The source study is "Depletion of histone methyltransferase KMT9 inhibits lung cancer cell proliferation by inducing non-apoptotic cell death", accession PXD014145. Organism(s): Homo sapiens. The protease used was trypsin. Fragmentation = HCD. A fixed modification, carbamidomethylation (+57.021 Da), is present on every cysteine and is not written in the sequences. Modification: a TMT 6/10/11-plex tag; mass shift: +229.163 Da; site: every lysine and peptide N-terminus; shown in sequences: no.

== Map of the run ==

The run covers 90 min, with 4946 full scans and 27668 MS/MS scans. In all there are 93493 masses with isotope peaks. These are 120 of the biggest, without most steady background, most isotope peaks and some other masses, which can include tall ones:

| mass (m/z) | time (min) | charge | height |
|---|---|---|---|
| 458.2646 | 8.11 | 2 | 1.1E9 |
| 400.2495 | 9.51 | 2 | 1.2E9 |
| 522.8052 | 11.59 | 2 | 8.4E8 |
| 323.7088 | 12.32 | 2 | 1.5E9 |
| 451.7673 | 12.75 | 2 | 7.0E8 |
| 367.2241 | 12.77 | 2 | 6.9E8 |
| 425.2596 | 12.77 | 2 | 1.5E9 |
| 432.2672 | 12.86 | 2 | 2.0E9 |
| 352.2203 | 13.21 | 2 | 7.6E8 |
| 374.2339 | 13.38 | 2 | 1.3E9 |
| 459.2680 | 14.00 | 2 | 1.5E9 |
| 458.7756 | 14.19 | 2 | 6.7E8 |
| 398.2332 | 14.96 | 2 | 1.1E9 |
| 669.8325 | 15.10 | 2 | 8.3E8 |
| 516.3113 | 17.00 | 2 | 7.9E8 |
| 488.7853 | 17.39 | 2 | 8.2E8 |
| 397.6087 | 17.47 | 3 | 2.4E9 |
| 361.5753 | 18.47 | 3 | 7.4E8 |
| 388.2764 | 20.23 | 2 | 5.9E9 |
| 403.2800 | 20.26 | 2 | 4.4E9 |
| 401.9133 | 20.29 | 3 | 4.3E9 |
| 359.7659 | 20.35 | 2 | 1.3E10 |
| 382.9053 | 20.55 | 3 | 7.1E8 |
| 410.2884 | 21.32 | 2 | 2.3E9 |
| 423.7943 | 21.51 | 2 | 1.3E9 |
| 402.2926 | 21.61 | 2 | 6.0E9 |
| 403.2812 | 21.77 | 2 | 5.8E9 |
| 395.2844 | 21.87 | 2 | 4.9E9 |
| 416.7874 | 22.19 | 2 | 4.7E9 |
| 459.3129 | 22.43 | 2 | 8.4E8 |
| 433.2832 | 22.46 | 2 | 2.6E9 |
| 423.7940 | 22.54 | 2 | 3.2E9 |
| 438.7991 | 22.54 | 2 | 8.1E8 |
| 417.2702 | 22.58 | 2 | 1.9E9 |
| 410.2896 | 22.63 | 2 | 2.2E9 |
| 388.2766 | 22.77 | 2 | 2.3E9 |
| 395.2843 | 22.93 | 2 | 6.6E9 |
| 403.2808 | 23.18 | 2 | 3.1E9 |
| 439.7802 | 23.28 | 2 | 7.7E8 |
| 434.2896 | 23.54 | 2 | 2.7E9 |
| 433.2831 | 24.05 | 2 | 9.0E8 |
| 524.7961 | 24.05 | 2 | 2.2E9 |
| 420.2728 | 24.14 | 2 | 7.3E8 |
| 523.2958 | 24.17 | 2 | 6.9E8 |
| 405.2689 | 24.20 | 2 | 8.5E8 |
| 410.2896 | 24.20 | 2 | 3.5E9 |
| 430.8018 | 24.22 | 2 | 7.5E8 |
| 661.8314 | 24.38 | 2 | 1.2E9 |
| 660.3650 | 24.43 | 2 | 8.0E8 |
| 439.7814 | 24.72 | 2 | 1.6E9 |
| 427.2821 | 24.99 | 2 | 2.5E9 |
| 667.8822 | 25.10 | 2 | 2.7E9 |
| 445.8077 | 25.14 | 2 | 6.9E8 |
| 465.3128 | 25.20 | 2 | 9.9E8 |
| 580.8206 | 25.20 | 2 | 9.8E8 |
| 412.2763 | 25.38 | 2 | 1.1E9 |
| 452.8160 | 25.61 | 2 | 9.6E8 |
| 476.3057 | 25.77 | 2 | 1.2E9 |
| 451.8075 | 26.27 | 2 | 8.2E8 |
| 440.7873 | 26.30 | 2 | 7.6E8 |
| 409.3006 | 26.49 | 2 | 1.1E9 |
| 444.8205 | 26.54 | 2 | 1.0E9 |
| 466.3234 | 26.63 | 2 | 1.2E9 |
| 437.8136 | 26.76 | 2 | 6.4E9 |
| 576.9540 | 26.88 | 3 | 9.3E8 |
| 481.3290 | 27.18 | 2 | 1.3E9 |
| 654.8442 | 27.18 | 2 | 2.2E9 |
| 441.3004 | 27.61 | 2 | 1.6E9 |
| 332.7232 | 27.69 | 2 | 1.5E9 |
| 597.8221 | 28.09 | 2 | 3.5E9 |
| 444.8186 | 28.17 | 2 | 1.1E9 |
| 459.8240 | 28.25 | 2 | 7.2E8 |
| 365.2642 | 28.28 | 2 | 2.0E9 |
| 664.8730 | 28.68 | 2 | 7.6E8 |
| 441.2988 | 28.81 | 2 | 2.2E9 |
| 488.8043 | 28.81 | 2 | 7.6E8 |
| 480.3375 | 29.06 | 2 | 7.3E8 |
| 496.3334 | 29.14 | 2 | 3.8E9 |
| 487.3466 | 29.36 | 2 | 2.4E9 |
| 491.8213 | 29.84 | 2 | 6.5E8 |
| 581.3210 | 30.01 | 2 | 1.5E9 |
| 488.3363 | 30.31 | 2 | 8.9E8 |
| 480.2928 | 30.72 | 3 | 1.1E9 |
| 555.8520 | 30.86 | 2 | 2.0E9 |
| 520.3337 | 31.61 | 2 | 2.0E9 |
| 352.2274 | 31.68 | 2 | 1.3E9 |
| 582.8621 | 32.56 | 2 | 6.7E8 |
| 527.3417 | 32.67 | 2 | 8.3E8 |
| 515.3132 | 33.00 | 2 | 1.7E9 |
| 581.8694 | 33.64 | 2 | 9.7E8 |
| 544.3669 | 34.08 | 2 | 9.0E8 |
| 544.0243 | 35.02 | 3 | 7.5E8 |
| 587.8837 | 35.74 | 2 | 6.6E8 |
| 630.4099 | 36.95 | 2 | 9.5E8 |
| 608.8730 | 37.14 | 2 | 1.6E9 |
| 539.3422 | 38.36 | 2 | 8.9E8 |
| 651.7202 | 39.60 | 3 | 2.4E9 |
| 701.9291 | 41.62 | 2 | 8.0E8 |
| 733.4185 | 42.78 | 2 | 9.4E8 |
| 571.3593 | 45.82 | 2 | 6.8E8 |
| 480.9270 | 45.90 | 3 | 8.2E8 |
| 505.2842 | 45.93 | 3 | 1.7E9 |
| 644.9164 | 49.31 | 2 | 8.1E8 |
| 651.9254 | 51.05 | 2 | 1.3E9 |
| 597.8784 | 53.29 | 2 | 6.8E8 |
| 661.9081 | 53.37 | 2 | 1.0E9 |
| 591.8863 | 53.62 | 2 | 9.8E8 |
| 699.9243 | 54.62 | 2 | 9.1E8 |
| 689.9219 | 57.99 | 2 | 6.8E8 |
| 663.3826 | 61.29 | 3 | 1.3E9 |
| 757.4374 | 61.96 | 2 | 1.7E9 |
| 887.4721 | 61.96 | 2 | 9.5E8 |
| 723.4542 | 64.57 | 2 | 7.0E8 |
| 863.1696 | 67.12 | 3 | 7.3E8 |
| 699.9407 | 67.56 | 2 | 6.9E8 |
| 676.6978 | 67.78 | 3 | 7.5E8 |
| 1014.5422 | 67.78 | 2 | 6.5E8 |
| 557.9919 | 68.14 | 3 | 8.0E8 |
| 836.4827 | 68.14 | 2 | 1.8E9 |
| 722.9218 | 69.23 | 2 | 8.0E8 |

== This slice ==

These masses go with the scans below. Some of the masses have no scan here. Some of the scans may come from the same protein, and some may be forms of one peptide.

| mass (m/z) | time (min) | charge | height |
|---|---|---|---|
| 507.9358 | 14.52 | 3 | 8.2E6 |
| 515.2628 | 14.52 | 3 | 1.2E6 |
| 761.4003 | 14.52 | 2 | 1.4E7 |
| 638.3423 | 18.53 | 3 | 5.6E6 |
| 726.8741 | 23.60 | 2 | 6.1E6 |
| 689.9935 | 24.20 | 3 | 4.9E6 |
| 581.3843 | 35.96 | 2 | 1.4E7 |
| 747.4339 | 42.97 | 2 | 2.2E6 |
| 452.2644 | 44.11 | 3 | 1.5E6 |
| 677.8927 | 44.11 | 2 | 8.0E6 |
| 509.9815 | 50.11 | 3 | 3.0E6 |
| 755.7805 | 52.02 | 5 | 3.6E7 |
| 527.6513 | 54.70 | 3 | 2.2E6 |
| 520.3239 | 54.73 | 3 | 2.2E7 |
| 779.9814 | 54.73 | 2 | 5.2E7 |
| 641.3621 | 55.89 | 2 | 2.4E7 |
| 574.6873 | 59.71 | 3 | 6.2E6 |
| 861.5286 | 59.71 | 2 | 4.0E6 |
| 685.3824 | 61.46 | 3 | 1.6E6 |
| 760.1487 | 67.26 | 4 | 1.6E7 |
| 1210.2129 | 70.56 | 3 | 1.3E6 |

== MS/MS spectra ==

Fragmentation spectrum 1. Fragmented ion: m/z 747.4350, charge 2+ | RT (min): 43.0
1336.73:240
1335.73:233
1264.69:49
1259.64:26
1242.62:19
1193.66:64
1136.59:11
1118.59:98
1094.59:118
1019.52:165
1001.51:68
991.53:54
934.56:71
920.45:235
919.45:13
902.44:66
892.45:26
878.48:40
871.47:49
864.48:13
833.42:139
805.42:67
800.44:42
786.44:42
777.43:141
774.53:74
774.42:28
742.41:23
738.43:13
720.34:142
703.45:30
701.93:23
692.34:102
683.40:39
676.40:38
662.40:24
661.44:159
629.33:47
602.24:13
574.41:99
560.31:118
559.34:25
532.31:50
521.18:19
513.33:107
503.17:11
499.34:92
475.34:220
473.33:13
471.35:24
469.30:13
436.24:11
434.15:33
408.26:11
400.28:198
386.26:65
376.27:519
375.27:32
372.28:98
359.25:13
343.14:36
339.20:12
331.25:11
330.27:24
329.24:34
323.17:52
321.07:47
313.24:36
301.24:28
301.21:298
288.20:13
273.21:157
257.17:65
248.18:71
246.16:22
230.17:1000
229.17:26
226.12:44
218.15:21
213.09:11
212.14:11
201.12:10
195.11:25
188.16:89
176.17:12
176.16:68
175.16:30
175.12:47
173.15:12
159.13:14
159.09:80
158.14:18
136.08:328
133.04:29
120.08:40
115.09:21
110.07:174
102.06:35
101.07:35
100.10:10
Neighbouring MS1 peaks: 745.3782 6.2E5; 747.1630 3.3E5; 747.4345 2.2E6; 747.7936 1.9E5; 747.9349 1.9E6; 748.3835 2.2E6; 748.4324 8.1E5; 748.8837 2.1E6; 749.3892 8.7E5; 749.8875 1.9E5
Ranked matches: {"AVCCLSVVK": "high"}
Labelled peaks: 133.04 is immonium C(cam); 201.12 is int LS; 230.17 is whole tag; 273.21 is a1; 301.21 is b1; 321.07 is int CC; 359.25 is y1-NH3; 372.28 is a2; 376.27 is y1; 400.28 is b2; 434.15 is int CCL; 475.34 is y2; 521.18 is int CCLS; 532.31 is a3; 560.31 is b3; 574.41 is y3; 661.44 is y4; 692.34 is a4; 720.34 is b4; 738.43 is precursor-H2O(2+); 774.53 is y5; 805.42 is a5; 833.42 is b5; 892.45 is a6; 902.44 is b6-H2O; 920.45 is b6; 934.56 is y6; 991.53 is a7; 1001.51 is b7-H2O; 1019.52 is b7; 1094.59 is y7; 1118.59 is b8; 1193.66 is y8

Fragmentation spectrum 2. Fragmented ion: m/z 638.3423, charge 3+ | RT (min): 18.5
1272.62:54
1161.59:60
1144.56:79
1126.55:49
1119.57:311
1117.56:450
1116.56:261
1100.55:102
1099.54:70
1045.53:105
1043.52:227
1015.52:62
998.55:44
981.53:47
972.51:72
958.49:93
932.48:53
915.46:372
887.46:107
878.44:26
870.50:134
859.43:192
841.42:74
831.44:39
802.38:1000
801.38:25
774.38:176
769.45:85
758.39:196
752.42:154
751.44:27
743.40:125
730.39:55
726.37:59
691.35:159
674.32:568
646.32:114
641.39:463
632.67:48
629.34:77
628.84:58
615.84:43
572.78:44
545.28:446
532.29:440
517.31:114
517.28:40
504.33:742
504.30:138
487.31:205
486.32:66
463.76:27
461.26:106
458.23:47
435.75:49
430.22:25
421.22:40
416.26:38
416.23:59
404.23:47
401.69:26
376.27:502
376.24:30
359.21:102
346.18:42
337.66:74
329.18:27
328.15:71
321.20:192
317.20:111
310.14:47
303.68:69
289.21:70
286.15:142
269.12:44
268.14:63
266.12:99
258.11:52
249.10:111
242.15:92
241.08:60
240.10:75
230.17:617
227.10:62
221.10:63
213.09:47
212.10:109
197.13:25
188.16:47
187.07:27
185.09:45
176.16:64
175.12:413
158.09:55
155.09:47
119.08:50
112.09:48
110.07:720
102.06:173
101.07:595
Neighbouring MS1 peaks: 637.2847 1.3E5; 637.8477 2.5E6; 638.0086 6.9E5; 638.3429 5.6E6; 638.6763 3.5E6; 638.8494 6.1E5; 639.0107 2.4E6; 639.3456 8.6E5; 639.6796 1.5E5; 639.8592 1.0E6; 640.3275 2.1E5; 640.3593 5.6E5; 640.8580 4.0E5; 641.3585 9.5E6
Ranked matches: {"EGEEQLQTQHQK": "high"}
Labelled peaks: 101.07 is immonium Q; 102.06 is immonium E; 110.07 is immonium H; 187.07 is int GE; 230.17 is whole tag; 240.10 is int EQ-H2O; 242.15 is int QL; 258.11 is int EQ; 266.12 is int QH; 321.20 is y3(2+); 359.21 is b1; 376.27 is y1; 416.23 is b2; 435.75 is y5(2+); 486.32 is y2-H2O; 487.31 is y2-NH3; 504.33 is y2; 517.28 is a3; 545.28 is b3; 632.67 is precursor-NH3(3+); 641.39 is y3; 646.32 is a4; 674.32 is b4; 751.44 is y4-H2O; 752.42 is y4-NH3; 769.45 is y4; 774.38 is a5; 802.38 is b5; 870.50 is y5; 887.46 is a6; 915.46 is b6; 981.53 is y6-NH3; 998.55 is y6; 1015.52 is a7; 1043.52 is b7; 1126.55 is b8-H2O; 1144.56 is b8; 1272.62 is b9
Probable second peptide in the scan: SSGAPETLQR (2+), giving 175.12 is y1; 404.23 is b2; 416.26 is y3; 461.26 is b3; 532.29 is b4; 629.34 is b5; 743.40 is y6; 758.39 is b6; 859.43 is b7; 958.49 is y9; 972.51 is b8

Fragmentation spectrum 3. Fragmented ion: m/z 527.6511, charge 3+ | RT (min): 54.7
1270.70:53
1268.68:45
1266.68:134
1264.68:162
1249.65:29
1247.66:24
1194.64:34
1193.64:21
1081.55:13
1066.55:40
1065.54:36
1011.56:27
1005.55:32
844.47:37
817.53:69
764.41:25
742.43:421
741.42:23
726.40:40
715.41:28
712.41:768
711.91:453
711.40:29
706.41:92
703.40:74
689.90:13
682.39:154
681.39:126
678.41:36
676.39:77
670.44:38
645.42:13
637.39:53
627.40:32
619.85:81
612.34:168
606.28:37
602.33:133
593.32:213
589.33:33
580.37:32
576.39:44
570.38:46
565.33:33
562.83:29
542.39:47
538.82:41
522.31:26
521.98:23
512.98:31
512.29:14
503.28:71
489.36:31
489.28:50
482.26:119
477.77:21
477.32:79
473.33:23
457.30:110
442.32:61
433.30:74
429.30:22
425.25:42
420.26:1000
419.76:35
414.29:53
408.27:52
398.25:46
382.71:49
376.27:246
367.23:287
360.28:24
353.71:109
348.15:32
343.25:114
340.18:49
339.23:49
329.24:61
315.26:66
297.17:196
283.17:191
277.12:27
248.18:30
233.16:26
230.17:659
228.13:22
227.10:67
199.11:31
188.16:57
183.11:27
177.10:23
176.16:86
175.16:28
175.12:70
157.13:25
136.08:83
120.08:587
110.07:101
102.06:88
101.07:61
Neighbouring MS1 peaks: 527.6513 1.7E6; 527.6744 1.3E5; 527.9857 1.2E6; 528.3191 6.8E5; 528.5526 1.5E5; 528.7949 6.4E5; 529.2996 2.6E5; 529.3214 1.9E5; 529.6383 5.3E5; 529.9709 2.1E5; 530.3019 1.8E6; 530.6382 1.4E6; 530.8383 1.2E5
Ranked matches: {"LNIGDLQVTK plus a sodium ion in place of a proton (+21.982 Da), site not determined": "low"}
Labelled peaks: 101.07 is immonium Q; 230.17 is whole tag; 315.26 is a1; 343.25 is b1; 376.27 is y1; 429.30 is a2; 457.30 is b2; 477.32 is y2; 477.77 is y6(2+); 521.98 is precursor-NH3(3+); 522.31 is precursor-NH3(3+) 13C; 542.39 is a3; 562.83 is y8(2+); 570.38 is b3; 576.39 is y3; 619.85 is y9(2+); 627.40 is b4; 764.41 is b5; 817.53 is y5; 1005.55 is b7; 1011.56 is y7

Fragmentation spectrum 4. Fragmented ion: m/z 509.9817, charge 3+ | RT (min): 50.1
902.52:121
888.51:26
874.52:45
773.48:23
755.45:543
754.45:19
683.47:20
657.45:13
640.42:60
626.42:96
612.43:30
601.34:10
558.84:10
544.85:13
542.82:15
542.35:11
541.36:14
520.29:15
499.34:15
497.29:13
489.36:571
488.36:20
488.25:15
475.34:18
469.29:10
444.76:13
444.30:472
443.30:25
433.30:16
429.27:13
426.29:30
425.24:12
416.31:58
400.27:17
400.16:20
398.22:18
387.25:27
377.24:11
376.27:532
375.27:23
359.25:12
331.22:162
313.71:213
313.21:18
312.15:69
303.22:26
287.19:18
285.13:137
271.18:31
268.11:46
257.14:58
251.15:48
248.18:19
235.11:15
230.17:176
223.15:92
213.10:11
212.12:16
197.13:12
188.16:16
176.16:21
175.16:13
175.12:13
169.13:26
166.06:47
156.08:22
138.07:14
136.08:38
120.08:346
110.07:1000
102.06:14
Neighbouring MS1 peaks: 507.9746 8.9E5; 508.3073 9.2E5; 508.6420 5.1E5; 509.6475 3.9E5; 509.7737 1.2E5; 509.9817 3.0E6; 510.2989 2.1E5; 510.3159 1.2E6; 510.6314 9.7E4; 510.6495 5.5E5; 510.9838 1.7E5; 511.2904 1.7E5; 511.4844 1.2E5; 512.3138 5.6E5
Ranked matches: {"TLPVDFHIK": "high"}
Labelled peaks: 110.07 is immonium H; 120.08 is immonium F; 169.13 is int PV-CO; 197.13 is int PV; 223.15 is int HI-CO; 230.17 is whole tag; 251.15 is int HI; 257.14 is int FH-CO; 285.13 is int FH; 303.22 is a1; 312.15 is int PVD; 313.71 is y3(2+); 331.22 is b1; 359.25 is y1-NH3; 376.27 is y1; 387.25 is y4(2+); 398.22 is int FHI; 400.16 is int DFH; 416.31 is a2; 425.24 is int LPVD; 426.29 is b2-H2O; 444.30 is b2; 444.76 is y5(2+); 489.36 is y2; 520.29 is b7(2+); 541.36 is b3; 542.82 is y7(2+); 612.43 is a4; 626.42 is y3; 640.42 is b4; 755.45 is b5; 773.48 is y4; 874.52 is a6; 888.51 is y5; 902.52 is b6

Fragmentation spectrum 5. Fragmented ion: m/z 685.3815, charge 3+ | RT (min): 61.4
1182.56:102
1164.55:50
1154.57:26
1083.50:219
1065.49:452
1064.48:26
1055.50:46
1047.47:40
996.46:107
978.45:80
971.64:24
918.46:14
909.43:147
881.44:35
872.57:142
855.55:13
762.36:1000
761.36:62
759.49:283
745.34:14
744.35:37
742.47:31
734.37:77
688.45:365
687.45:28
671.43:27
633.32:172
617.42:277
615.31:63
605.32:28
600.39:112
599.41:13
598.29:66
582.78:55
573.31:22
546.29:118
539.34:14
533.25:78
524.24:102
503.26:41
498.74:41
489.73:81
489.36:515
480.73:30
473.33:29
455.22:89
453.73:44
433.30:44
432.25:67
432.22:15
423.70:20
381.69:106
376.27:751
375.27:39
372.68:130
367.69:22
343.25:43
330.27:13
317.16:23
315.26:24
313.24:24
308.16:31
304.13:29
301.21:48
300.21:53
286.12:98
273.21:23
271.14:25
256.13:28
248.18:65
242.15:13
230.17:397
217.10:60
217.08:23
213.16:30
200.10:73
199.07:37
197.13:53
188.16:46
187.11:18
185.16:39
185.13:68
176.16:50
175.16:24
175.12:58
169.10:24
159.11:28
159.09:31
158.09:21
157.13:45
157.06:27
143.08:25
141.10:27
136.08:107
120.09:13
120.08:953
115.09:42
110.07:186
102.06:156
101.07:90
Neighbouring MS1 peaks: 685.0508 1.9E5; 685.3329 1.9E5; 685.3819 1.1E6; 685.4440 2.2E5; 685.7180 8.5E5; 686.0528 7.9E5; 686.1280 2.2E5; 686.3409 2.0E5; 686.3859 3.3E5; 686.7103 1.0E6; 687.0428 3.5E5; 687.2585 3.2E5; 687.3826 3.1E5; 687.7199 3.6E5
Ranked matches: {"AMNSEFSSVLAAQLK": "high"}
Labelled peaks: 101.07 is immonium Q; 102.06 is immonium E; 115.09 is int AA-CO; 120.08 is immonium F; 143.08 is int AA; 157.13 is int LA-CO; 159.11 is int SV-CO; 169.10 is int SV-H2O; 185.13 is int LA; 185.16 is int VL-CO; 187.11 is int SV; 199.07 is int SE-H2O; 200.10 is int AQ; 213.16 is int VL; 217.08 is int SE; 230.17 is whole tag; 242.15 is int QL; 271.14 is int AAQ; 273.21 is a1; 301.21 is b1; 376.27 is y1; 432.25 is b2; 489.36 is y2; 546.29 is b3; 599.41 is y3-H2O; 600.39 is y3-NH3; 605.32 is a4; 615.31 is b4-H2O; 617.42 is y3; 633.32 is b4; 671.43 is y4-NH3; 688.45 is y4; 734.37 is a5; 742.47 is y5-NH3; 744.35 is b5-H2O; 745.34 is b5-NH3; 759.49 is y5; 762.36 is b5; 855.55 is y6-NH3; 872.57 is y6; 881.44 is a6; 909.43 is b6; 971.64 is y7; 978.45 is b7-H2O; 996.46 is b7; 1055.50 is a8; 1065.49 is b8-H2O; 1083.50 is b8; 1154.57 is a9; 1164.55 is b9-H2O; 1182.56 is b9

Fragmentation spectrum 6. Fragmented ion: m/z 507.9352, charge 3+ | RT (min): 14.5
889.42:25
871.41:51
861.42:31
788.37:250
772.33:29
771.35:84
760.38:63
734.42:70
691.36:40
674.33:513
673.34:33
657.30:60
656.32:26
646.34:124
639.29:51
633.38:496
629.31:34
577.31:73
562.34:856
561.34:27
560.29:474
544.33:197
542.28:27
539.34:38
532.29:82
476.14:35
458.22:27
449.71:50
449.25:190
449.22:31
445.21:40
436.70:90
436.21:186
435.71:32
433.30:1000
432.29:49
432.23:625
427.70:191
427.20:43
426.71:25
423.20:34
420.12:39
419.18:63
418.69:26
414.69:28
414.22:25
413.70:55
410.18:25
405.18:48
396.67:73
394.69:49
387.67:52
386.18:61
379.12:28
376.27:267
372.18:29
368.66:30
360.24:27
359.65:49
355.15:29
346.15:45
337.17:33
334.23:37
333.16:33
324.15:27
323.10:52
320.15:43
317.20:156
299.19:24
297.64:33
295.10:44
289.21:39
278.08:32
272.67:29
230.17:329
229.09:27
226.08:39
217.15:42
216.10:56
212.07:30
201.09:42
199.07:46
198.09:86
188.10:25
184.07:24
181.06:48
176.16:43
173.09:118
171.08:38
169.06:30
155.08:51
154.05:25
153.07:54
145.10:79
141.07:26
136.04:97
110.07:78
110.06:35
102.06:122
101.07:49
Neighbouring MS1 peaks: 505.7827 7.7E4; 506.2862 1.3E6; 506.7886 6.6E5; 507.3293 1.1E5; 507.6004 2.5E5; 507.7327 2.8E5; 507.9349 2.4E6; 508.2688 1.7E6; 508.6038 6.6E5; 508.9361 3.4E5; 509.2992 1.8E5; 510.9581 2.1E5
Ranked matches: {"SDQNNTAEGK": "high"}
Labelled peaks: 101.07 is immonium Q; 102.06 is immonium E; 145.10 is int TA-CO; 155.08 is int TA-H2O; 173.09 is int TA; 188.10 is int NT-CO; 198.09 is int NT-H2O; 201.09 is int AE; 216.10 is int NT; 217.15 is y2(2+); 229.09 is int NN; 230.17 is whole tag; 272.67 is y3-H2O(2+); 289.21 is a1; 317.20 is b1; 376.27 is y1; 414.22 is b2-H2O; 432.23 is b2; 433.30 is y2; 532.29 is a3; 542.28 is b3-H2O; 544.33 is y3-H2O; 560.29 is b3; 562.34 is y3; 633.38 is y4; 646.34 is a4; 656.32 is b4-H2O; 657.30 is b4-NH3; 674.33 is b4; 734.42 is y5; 760.38 is a5; 771.35 is b5-NH3; 788.37 is b5; 861.42 is a6; 871.41 is b6-H2O; 889.42 is b6

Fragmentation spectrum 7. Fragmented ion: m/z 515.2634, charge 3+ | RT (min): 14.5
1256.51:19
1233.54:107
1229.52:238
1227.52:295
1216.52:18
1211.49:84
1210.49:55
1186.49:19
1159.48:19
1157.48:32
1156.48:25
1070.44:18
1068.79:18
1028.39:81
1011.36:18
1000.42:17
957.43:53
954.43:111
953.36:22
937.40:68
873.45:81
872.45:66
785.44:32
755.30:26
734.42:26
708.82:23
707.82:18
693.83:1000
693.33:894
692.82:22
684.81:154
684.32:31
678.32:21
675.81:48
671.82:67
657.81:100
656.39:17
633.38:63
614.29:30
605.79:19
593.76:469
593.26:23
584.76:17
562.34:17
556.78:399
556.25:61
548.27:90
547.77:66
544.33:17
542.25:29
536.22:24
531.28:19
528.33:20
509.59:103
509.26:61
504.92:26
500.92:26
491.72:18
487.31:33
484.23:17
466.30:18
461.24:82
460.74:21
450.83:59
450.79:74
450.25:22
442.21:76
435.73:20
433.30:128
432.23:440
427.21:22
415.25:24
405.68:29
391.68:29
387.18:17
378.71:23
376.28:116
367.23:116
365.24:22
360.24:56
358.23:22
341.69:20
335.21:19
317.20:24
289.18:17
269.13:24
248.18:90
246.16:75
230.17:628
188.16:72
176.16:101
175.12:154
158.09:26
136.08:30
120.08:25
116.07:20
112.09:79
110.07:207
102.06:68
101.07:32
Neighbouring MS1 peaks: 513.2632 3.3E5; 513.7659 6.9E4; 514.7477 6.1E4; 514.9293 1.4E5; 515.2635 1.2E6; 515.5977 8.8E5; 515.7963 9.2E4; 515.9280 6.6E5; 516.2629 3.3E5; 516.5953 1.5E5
Ranked matches: not identified

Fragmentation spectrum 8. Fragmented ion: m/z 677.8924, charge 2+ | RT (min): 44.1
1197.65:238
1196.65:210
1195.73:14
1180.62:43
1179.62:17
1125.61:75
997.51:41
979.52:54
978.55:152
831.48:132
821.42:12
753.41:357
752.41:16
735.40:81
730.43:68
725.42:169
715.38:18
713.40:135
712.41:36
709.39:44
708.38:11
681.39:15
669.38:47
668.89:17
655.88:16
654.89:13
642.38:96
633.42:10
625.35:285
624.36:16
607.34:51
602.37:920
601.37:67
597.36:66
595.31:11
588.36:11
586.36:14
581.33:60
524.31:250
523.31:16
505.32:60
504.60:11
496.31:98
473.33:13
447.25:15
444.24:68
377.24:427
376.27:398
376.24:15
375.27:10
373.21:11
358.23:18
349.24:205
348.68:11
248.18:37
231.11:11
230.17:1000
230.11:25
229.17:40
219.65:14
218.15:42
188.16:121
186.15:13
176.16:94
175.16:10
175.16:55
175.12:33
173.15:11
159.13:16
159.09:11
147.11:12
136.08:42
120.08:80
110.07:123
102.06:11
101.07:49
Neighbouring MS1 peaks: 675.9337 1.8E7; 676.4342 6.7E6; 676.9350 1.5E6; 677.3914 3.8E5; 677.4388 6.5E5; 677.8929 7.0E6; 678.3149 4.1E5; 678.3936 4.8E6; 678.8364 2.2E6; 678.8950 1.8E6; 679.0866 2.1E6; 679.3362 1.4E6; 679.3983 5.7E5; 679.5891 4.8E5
Ranked matches: {"FFTQPEK": "high"}
Labelled peaks: 101.07 is immonium Q; 102.06 is immonium E; 120.08 is immonium F; 230.11 is int TQ; 230.17 is whole tag; 349.24 is a1; 376.27 is y1; 377.24 is b1; 496.31 is a2; 505.32 is y2; 524.31 is b2; 597.36 is a3; 602.37 is y3; 607.34 is b3-H2O; 625.35 is b3; 668.89 is precursor-H2O(2+); 669.38 is precursor-NH3(2+); 712.41 is y4-H2O; 713.40 is y4-NH3; 725.42 is a4; 730.43 is y4; 735.40 is b4-H2O; 753.41 is b4; 831.48 is y5; 978.55 is y6

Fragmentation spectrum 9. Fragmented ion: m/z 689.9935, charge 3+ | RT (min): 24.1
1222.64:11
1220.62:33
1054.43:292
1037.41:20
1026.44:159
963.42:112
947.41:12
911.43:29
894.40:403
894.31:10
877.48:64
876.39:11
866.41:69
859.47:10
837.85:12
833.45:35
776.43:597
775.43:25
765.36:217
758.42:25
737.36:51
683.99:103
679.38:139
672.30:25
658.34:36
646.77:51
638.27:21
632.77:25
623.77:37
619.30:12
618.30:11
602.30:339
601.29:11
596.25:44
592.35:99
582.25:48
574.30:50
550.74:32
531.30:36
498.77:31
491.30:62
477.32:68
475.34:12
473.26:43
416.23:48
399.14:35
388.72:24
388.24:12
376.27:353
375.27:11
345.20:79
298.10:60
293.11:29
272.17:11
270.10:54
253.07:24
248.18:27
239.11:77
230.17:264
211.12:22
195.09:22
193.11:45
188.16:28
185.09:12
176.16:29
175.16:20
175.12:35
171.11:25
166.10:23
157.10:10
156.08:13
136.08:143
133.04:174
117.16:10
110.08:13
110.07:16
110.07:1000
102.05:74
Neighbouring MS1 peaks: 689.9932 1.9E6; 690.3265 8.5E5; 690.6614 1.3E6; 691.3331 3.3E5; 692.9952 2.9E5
Ranked matches: {"DAGEYECHTPSTDK": "high"}
Labelled peaks: 102.05 is immonium E; 110.07 is immonium H; 133.04 is immonium C(cam); 136.08 is immonium Y; 157.10 is int PS-CO; 185.09 is int PS; 211.12 is int HT-CO; 230.17 is whole tag; 239.11 is int HT; 270.10 is int CH-CO; 293.11 is int EY; 298.10 is int CH; 345.20 is b1; 376.27 is y1; 388.24 is a2; 388.72 is y5(2+); 399.14 is int CHT; 416.23 is b2; 473.26 is b3; 491.30 is y2; 498.77 is y7-H2O(2+); 574.30 is a4; 592.35 is y3; 596.25 is b8(2+); 602.30 is b4; 646.77 is b9(2+); 679.38 is y4; 683.99 is precursor-H2O(3+); 737.36 is a5; 758.42 is y5-H2O; 765.36 is b5; 776.43 is y5; 837.85 is b13-H2O(2+); 859.47 is y6-H2O; 866.41 is a6; 876.39 is b6-H2O; 877.48 is y6; 894.40 is b6; 1026.44 is a7; 1054.43 is b7

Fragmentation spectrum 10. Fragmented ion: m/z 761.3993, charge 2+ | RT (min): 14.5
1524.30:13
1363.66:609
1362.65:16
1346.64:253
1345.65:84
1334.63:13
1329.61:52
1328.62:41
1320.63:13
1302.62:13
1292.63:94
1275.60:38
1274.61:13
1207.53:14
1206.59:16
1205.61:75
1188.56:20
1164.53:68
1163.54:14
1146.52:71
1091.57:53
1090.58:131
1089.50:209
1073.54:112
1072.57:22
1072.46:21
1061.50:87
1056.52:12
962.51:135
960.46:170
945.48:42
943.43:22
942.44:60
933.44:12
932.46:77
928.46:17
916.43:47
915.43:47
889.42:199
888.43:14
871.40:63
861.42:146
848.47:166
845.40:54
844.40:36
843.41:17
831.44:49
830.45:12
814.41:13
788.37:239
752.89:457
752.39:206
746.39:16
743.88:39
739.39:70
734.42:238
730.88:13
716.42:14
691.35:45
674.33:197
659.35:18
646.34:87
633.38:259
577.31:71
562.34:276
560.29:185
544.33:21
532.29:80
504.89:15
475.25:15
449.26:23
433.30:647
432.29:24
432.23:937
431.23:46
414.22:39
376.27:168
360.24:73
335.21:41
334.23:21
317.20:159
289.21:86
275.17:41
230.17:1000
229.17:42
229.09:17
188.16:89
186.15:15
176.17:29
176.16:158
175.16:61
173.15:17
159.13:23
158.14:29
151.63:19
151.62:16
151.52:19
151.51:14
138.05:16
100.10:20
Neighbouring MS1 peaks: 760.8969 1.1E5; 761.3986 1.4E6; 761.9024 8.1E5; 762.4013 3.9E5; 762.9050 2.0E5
Same neutral mass as scan 6, in a different charge state and at about the same time. Recurring here: that scan's b4, b5, b6, y1, y2, y3, y4 and y5.
Ranked matches: {"SDQNNTAEGK": "high"}
Labelled peaks: 229.09 is int NN; 230.17 is whole tag; 289.21 is a1; 317.20 is b1; 376.27 is y1; 414.22 is b2-H2O; 432.23 is b2; 433.30 is y2; 532.29 is a3; 544.33 is y3-H2O; 560.29 is b3; 562.34 is y3; 633.38 is y4; 646.34 is a4; 674.33 is b4; 716.42 is y5-H2O; 734.42 is y5; 752.39 is precursor-H2O(2+); 752.89 is precursor-NH3(2+); 788.37 is b5; 830.45 is y6-H2O; 831.44 is y6-NH3; 848.47 is y6; 861.42 is a6; 871.40 is b6-H2O; 889.42 is b6; 932.46 is a7; 942.44 is b7-H2O; 943.43 is b7-NH3; 945.48 is y7-NH3; 960.46 is b7; 962.51 is y7; 1061.50 is a8; 1072.57 is y8-H2O; 1073.54 is y8-NH3; 1089.50 is b8; 1146.52 is b9; 1188.56 is y9-NH3

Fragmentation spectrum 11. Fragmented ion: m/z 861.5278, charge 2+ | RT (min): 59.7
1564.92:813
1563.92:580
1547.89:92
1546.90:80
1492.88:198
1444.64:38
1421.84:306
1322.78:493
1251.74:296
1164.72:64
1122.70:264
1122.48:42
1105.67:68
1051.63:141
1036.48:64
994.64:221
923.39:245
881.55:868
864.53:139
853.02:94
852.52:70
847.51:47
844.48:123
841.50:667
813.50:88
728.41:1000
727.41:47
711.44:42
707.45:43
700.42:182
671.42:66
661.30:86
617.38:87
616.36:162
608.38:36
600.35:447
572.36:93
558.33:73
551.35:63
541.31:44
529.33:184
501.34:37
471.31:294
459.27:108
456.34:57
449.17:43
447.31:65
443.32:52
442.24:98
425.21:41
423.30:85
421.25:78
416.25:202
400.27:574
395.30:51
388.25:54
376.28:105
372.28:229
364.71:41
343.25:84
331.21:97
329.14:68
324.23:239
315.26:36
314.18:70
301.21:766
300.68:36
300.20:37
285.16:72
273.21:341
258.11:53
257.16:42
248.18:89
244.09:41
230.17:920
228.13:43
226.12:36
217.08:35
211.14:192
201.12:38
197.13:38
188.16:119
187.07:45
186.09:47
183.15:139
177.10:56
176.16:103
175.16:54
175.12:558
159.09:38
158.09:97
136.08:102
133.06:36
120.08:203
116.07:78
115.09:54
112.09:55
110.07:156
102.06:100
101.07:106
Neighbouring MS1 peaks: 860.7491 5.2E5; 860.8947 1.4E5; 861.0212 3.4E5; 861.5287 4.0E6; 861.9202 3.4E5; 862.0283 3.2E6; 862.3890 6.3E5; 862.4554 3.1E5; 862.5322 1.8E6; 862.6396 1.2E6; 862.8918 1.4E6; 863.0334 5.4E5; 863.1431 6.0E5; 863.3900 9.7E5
Ranked matches: {"AVAEQIPLLVQGVR": "high"}
Labelled peaks: 101.07 is immonium Q; 102.06 is immonium E; 112.09 is immonium R-NH3; 158.09 is y1-NH3; 175.12 is y1; 183.15 is int IP-CO; 186.09 is int QG; 211.14 is int IP; 228.13 is int VQ; 230.17 is whole tag; 257.16 is y2-NH3; 258.11 is int EQ; 273.21 is a1; 285.16 is int VQG; 301.21 is b1; 314.18 is y3-NH3; 324.23 is int IPL; 329.14 is int AEQ; 331.21 is y3; 372.28 is a2; 400.27 is b2; 423.30 is int PLLV; 442.24 is y4-NH3; 443.32 is a3; 459.27 is y4; 471.31 is b3; 541.31 is y5-NH3; 551.35 is int PLLVQ; 558.33 is y5; 572.36 is a4; 600.35 is b4; 608.38 is int PLLVQG; 671.42 is y6; 700.42 is a5; 728.41 is b5; 813.50 is a6; 841.50 is b6; 852.52 is precursor-H2O(2+); 853.02 is precursor-NH3(2+); 864.53 is y8-NH3; 881.55 is y8; 994.64 is y9; 1051.63 is b8; 1105.67 is y10-NH3; 1122.70 is y10; 1164.72 is b9; 1251.74 is y11; 1322.78 is y12; 1421.84 is y13

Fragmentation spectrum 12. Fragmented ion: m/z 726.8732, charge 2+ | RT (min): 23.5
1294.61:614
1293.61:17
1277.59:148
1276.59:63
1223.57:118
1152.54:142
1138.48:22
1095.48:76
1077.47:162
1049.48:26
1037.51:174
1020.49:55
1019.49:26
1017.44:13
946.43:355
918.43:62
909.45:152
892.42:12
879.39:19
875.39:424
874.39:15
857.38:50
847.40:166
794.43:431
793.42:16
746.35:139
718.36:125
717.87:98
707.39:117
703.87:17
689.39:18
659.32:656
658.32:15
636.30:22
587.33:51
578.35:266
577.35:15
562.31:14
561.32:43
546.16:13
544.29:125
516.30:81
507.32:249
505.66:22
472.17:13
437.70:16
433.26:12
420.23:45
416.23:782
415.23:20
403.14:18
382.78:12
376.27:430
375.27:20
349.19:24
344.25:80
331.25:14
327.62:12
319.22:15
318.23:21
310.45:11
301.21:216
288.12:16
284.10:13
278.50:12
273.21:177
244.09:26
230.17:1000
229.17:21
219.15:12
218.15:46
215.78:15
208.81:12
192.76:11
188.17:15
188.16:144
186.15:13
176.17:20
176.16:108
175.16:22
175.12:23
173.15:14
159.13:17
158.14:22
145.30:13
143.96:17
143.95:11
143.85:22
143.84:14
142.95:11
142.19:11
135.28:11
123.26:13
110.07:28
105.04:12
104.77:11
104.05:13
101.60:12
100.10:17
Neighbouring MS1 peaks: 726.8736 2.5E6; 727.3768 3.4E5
Ranked matches: {"ADQDSEAMK": "high"}
Labelled peaks: 104.05 is immonium M; 230.17 is whole tag; 244.09 is int DQ; 273.21 is a1; 288.12 is int SEA; 301.21 is b1; 376.27 is y1; 403.14 is int DSEA; 416.23 is b2; 507.32 is y2; 516.30 is a3; 544.29 is b3; 561.32 is y3-NH3; 578.35 is y3; 659.32 is b4; 689.39 is y4-H2O; 707.39 is y4; 717.87 is precursor-H2O(2+); 718.36 is precursor-NH3(2+); 746.35 is b5; 794.43 is y5; 847.40 is a6; 857.38 is b6-H2O; 875.39 is b6; 892.42 is y6-NH3; 909.45 is y6; 918.43 is a7; 946.43 is b7; 1019.49 is y7-H2O; 1020.49 is y7-NH3; 1037.51 is y7; 1049.48 is a8; 1077.47 is b8; 1152.54 is y8

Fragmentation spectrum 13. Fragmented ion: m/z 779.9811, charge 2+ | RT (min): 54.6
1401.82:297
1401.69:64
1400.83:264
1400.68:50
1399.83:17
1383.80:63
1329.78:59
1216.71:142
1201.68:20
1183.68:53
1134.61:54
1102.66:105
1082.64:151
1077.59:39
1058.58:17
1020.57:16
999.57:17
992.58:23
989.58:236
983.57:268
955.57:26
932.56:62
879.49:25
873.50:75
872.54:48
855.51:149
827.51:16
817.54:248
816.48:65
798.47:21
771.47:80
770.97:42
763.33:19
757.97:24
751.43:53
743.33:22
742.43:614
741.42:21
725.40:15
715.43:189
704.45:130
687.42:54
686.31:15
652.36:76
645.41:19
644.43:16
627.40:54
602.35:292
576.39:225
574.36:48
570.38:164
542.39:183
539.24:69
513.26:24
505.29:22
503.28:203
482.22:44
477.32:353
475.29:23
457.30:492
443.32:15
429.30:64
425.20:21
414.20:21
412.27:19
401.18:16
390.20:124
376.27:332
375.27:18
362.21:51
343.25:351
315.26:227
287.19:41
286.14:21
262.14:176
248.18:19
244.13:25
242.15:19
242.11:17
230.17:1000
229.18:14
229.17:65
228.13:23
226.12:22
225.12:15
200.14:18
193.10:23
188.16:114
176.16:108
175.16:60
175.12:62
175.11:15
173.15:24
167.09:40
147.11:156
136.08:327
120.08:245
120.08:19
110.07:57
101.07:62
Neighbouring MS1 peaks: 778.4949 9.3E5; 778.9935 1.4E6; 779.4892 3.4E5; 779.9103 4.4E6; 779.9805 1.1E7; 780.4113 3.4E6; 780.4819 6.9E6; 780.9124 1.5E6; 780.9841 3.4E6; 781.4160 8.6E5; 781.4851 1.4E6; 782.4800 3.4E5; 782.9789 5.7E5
Ranked matches: {"LNIGDLQVTK": "high"}
Labelled peaks: 101.07 is immonium Q; 200.14 is int NI-CO; 228.13 is int NI; 230.17 is whole tag; 242.15 is int LQ; 286.14 is int IGD; 315.26 is a1; 343.25 is b1; 376.27 is y1; 414.20 is int GDLQ; 429.30 is a2; 457.30 is b2; 477.32 is y2; 542.39 is a3; 570.38 is b3; 576.39 is y3; 627.40 is b4; 687.42 is y4-NH3; 704.45 is y4; 725.40 is b5-NH3; 742.43 is b5; 770.97 is precursor-H2O(2+); 771.47 is precursor-NH3(2+); 817.54 is y5; 827.51 is a6; 855.51 is b6; 932.56 is y6; 955.57 is a7; 983.57 is b7; 989.58 is y7; 1082.64 is b8; 1102.66 is y8; 1183.68 is b9; 1216.71 is y9
Probable second peptide in the scan: GFAFVQYVNER (2+), giving 175.12 is y1; 505.29 is b3; 652.36 is b4; 751.43 is b5; 879.49 is b6

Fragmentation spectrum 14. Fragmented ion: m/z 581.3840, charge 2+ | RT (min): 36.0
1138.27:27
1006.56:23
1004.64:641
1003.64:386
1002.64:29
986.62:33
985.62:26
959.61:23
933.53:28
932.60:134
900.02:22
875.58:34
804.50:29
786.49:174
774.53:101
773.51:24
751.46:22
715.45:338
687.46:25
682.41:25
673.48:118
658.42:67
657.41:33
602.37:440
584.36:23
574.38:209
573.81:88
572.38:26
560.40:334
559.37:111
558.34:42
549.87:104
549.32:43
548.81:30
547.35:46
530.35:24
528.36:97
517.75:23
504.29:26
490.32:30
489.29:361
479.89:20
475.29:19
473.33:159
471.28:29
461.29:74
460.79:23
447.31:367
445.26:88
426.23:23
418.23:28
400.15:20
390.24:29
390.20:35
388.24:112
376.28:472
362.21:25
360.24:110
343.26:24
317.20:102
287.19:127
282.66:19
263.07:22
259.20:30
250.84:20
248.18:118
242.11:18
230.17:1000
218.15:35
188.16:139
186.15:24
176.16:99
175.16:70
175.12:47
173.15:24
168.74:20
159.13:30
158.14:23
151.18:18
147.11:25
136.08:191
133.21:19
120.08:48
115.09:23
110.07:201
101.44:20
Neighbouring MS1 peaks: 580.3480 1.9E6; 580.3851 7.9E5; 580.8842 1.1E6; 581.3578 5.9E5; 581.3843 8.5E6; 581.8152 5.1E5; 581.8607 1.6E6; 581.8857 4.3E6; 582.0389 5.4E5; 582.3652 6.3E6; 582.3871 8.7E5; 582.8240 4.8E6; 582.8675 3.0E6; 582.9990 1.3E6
Ranked matches: {"GTTILAK": "low", "GTTIIAK": "low"}
The I/L forms fit the peaks equally well.
Labelled peaks under the best match: 230.17 is whole tag; 259.20 is a1; 287.19 is b1; 360.24 is a2; 376.28 is y1; 388.24 is b2; 447.31 is y2; 461.29 is a3; 471.28 is b3-H2O; 489.29 is b3; 560.40 is y3; 572.38 is precursor-H2O(2+); 574.38 is a4; 584.36 is b4-H2O; 602.37 is b4; 673.48 is y4; 687.46 is a5; 715.45 is b5; 774.53 is y5; 786.49 is b6; 875.58 is y6

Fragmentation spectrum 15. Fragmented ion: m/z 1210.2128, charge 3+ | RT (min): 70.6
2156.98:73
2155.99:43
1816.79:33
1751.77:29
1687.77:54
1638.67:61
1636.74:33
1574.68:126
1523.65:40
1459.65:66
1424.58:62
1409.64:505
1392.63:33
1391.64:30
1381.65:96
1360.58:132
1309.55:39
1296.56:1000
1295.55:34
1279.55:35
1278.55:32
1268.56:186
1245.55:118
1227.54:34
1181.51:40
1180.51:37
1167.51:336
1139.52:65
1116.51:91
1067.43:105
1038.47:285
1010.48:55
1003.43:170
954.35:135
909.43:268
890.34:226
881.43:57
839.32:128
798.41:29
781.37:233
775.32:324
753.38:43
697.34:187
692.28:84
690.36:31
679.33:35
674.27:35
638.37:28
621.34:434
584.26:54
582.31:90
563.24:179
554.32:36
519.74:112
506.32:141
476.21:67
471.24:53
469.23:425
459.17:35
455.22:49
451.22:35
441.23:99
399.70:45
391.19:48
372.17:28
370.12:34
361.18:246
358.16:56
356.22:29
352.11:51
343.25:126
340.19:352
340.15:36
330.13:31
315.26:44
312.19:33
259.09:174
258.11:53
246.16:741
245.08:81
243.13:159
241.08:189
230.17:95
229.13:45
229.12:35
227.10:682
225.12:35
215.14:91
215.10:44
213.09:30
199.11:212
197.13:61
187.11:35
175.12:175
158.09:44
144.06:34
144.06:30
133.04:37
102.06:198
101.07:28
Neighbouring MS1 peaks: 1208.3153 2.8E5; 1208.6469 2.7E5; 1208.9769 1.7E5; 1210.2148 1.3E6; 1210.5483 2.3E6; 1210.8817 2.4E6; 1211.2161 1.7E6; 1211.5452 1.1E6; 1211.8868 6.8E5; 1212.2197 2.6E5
Ranked matches: {"LYDCQEEEIPELEIDVDELLDM(ox)ESDDAR": "high"}
Labelled peaks: 101.07 is immonium Q; 102.06 is immonium E; 133.04 is immonium C(cam); 158.09 is y1-NH3; 175.12 is y1; 187.11 is int DV-CO; 199.11 is int PE-CO; 215.10 is int DV; 215.14 is int EI-CO; 225.12 is int EI-H2O; 227.10 is int PE; 229.12 is int ID; 229.13 is y2-NH3; 230.17 is whole tag; 241.08 is int EE-H2O; 243.13 is int EI; 245.08 is int DE; 246.16 is y2; 258.11 is int QE; 259.09 is int EE; 315.26 is a1; 330.13 is int DVD; 340.15 is int EID-H2O; 340.19 is int EIP; 343.25 is b1; 356.22 is int LEI; 358.16 is int EID; 361.18 is y3; 372.17 is int EEI; 459.17 is int DVDE; 469.23 is int EEIP; 471.24 is int LEID; 476.21 is y4; 506.32 is b2; 563.24 is y5; 582.31 is int PELEI; 621.34 is b3; 674.27 is y6-H2O; 692.28 is y6; 697.34 is int PELEID; 753.38 is a4; 775.32 is y7-CH4SO; 781.37 is b4; 839.32 is y7; 881.43 is a5; 890.34 is y8-CH4SO; 909.43 is b5; 954.35 is y8; 1003.43 is y25(3+); 1010.48 is a6; 1038.47 is b6; 1067.43 is y9; 1116.51 is y10-CH4SO; 1139.52 is a7; 1167.51 is b7; 1180.51 is y10; 1181.51 is y10 13C; 1245.55 is y11-CH4SO; 1268.56 is a8; 1278.55 is b8-H2O; 1279.55 is b8-H2O 13C; 1296.56 is b8; 1309.55 is y11; 1360.58 is y12-CH4SO; 1381.65 is a9; 1391.64 is b9-H2O; 1392.63 is b9-H2O 13C; 1409.64 is b9; 1424.58 is y12; 1459.65 is y13-CH4SO; 1523.65 is y13; 1574.68 is y14-CH4SO; 1638.67 is y14; 1687.77 is y15-CH4SO; 1751.77 is y15; 1816.79 is y16-CH4SO; 2155.99 is y19-CH4SO; 2156.98 is y19-CH4SO 13C

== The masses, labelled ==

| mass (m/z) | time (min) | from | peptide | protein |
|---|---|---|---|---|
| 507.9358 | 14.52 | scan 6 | SDQNNTAEGK | THUMPD1 |
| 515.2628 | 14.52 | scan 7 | not assigned | - |
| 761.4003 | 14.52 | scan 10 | SDQNNTAEGK | THUMPD1 |
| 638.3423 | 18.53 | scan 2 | EGEEQLQTQHQK | POLR2B |
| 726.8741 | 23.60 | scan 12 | ADQDSEAMK | TLN1 |
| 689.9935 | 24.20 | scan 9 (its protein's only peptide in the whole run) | DAGEYECHTPSTDK | IGSF3 (rests on one peptide) |
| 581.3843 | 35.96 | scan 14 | GTTILAK (I or L uncertain) | VAMP7 (or a close relative) |
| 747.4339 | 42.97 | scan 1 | AVCCLSVVK | THUMPD1 |
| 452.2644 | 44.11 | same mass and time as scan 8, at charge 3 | FFTQPEK | PDS5A |
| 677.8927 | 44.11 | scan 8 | FFTQPEK | PDS5A |
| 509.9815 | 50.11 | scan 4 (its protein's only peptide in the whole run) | TLPVDFHIK | L3MBTL2 (rests on one peptide) |
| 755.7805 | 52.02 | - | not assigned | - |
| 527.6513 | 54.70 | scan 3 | LNIGDLQVTK and a sodium ion in place of a proton (+21.982 Da), position not fixed by the fragments (only a guess) | PSMD13, if the peptide is right |
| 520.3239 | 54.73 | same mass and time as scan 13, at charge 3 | LNIGDLQVTK | PSMD13 |
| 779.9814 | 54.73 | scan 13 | LNIGDLQVTK | PSMD13 |
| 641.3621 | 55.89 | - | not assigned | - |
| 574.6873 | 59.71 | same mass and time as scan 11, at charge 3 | AVAEQIPLLVQGVR | TLN1 |
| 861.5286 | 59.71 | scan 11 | AVAEQIPLLVQGVR | TLN1 |
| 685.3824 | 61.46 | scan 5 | AMNSEFSSVLAAQLK | VAMP7 |
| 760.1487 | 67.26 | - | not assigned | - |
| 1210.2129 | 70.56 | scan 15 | LYDCQEEEIPELEIDVDELLDM(ox)ESDDAR | PPP1R14B |

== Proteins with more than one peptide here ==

- Scans 1, 6 and 10: 2 peptides of THUMP domain-containing protein 1 (THUMPD1, Q9NXG2). These scans cover residues 246-254 and 295-304 of its 353 residues.
- Scans 5 and 14: 2 peptides of Vesicle-associated membrane protein 7 (VAMP7, P51809). These scans cover residues 11-17 and 101-115 of its 220 residues. 1 of the peptides could also come from a close relative.
- Scans 11 and 12: 2 peptides of Talin-1 (TLN1, Q9Y490). These scans cover residues 958-971 and 2446-2454 of its 2541 residues.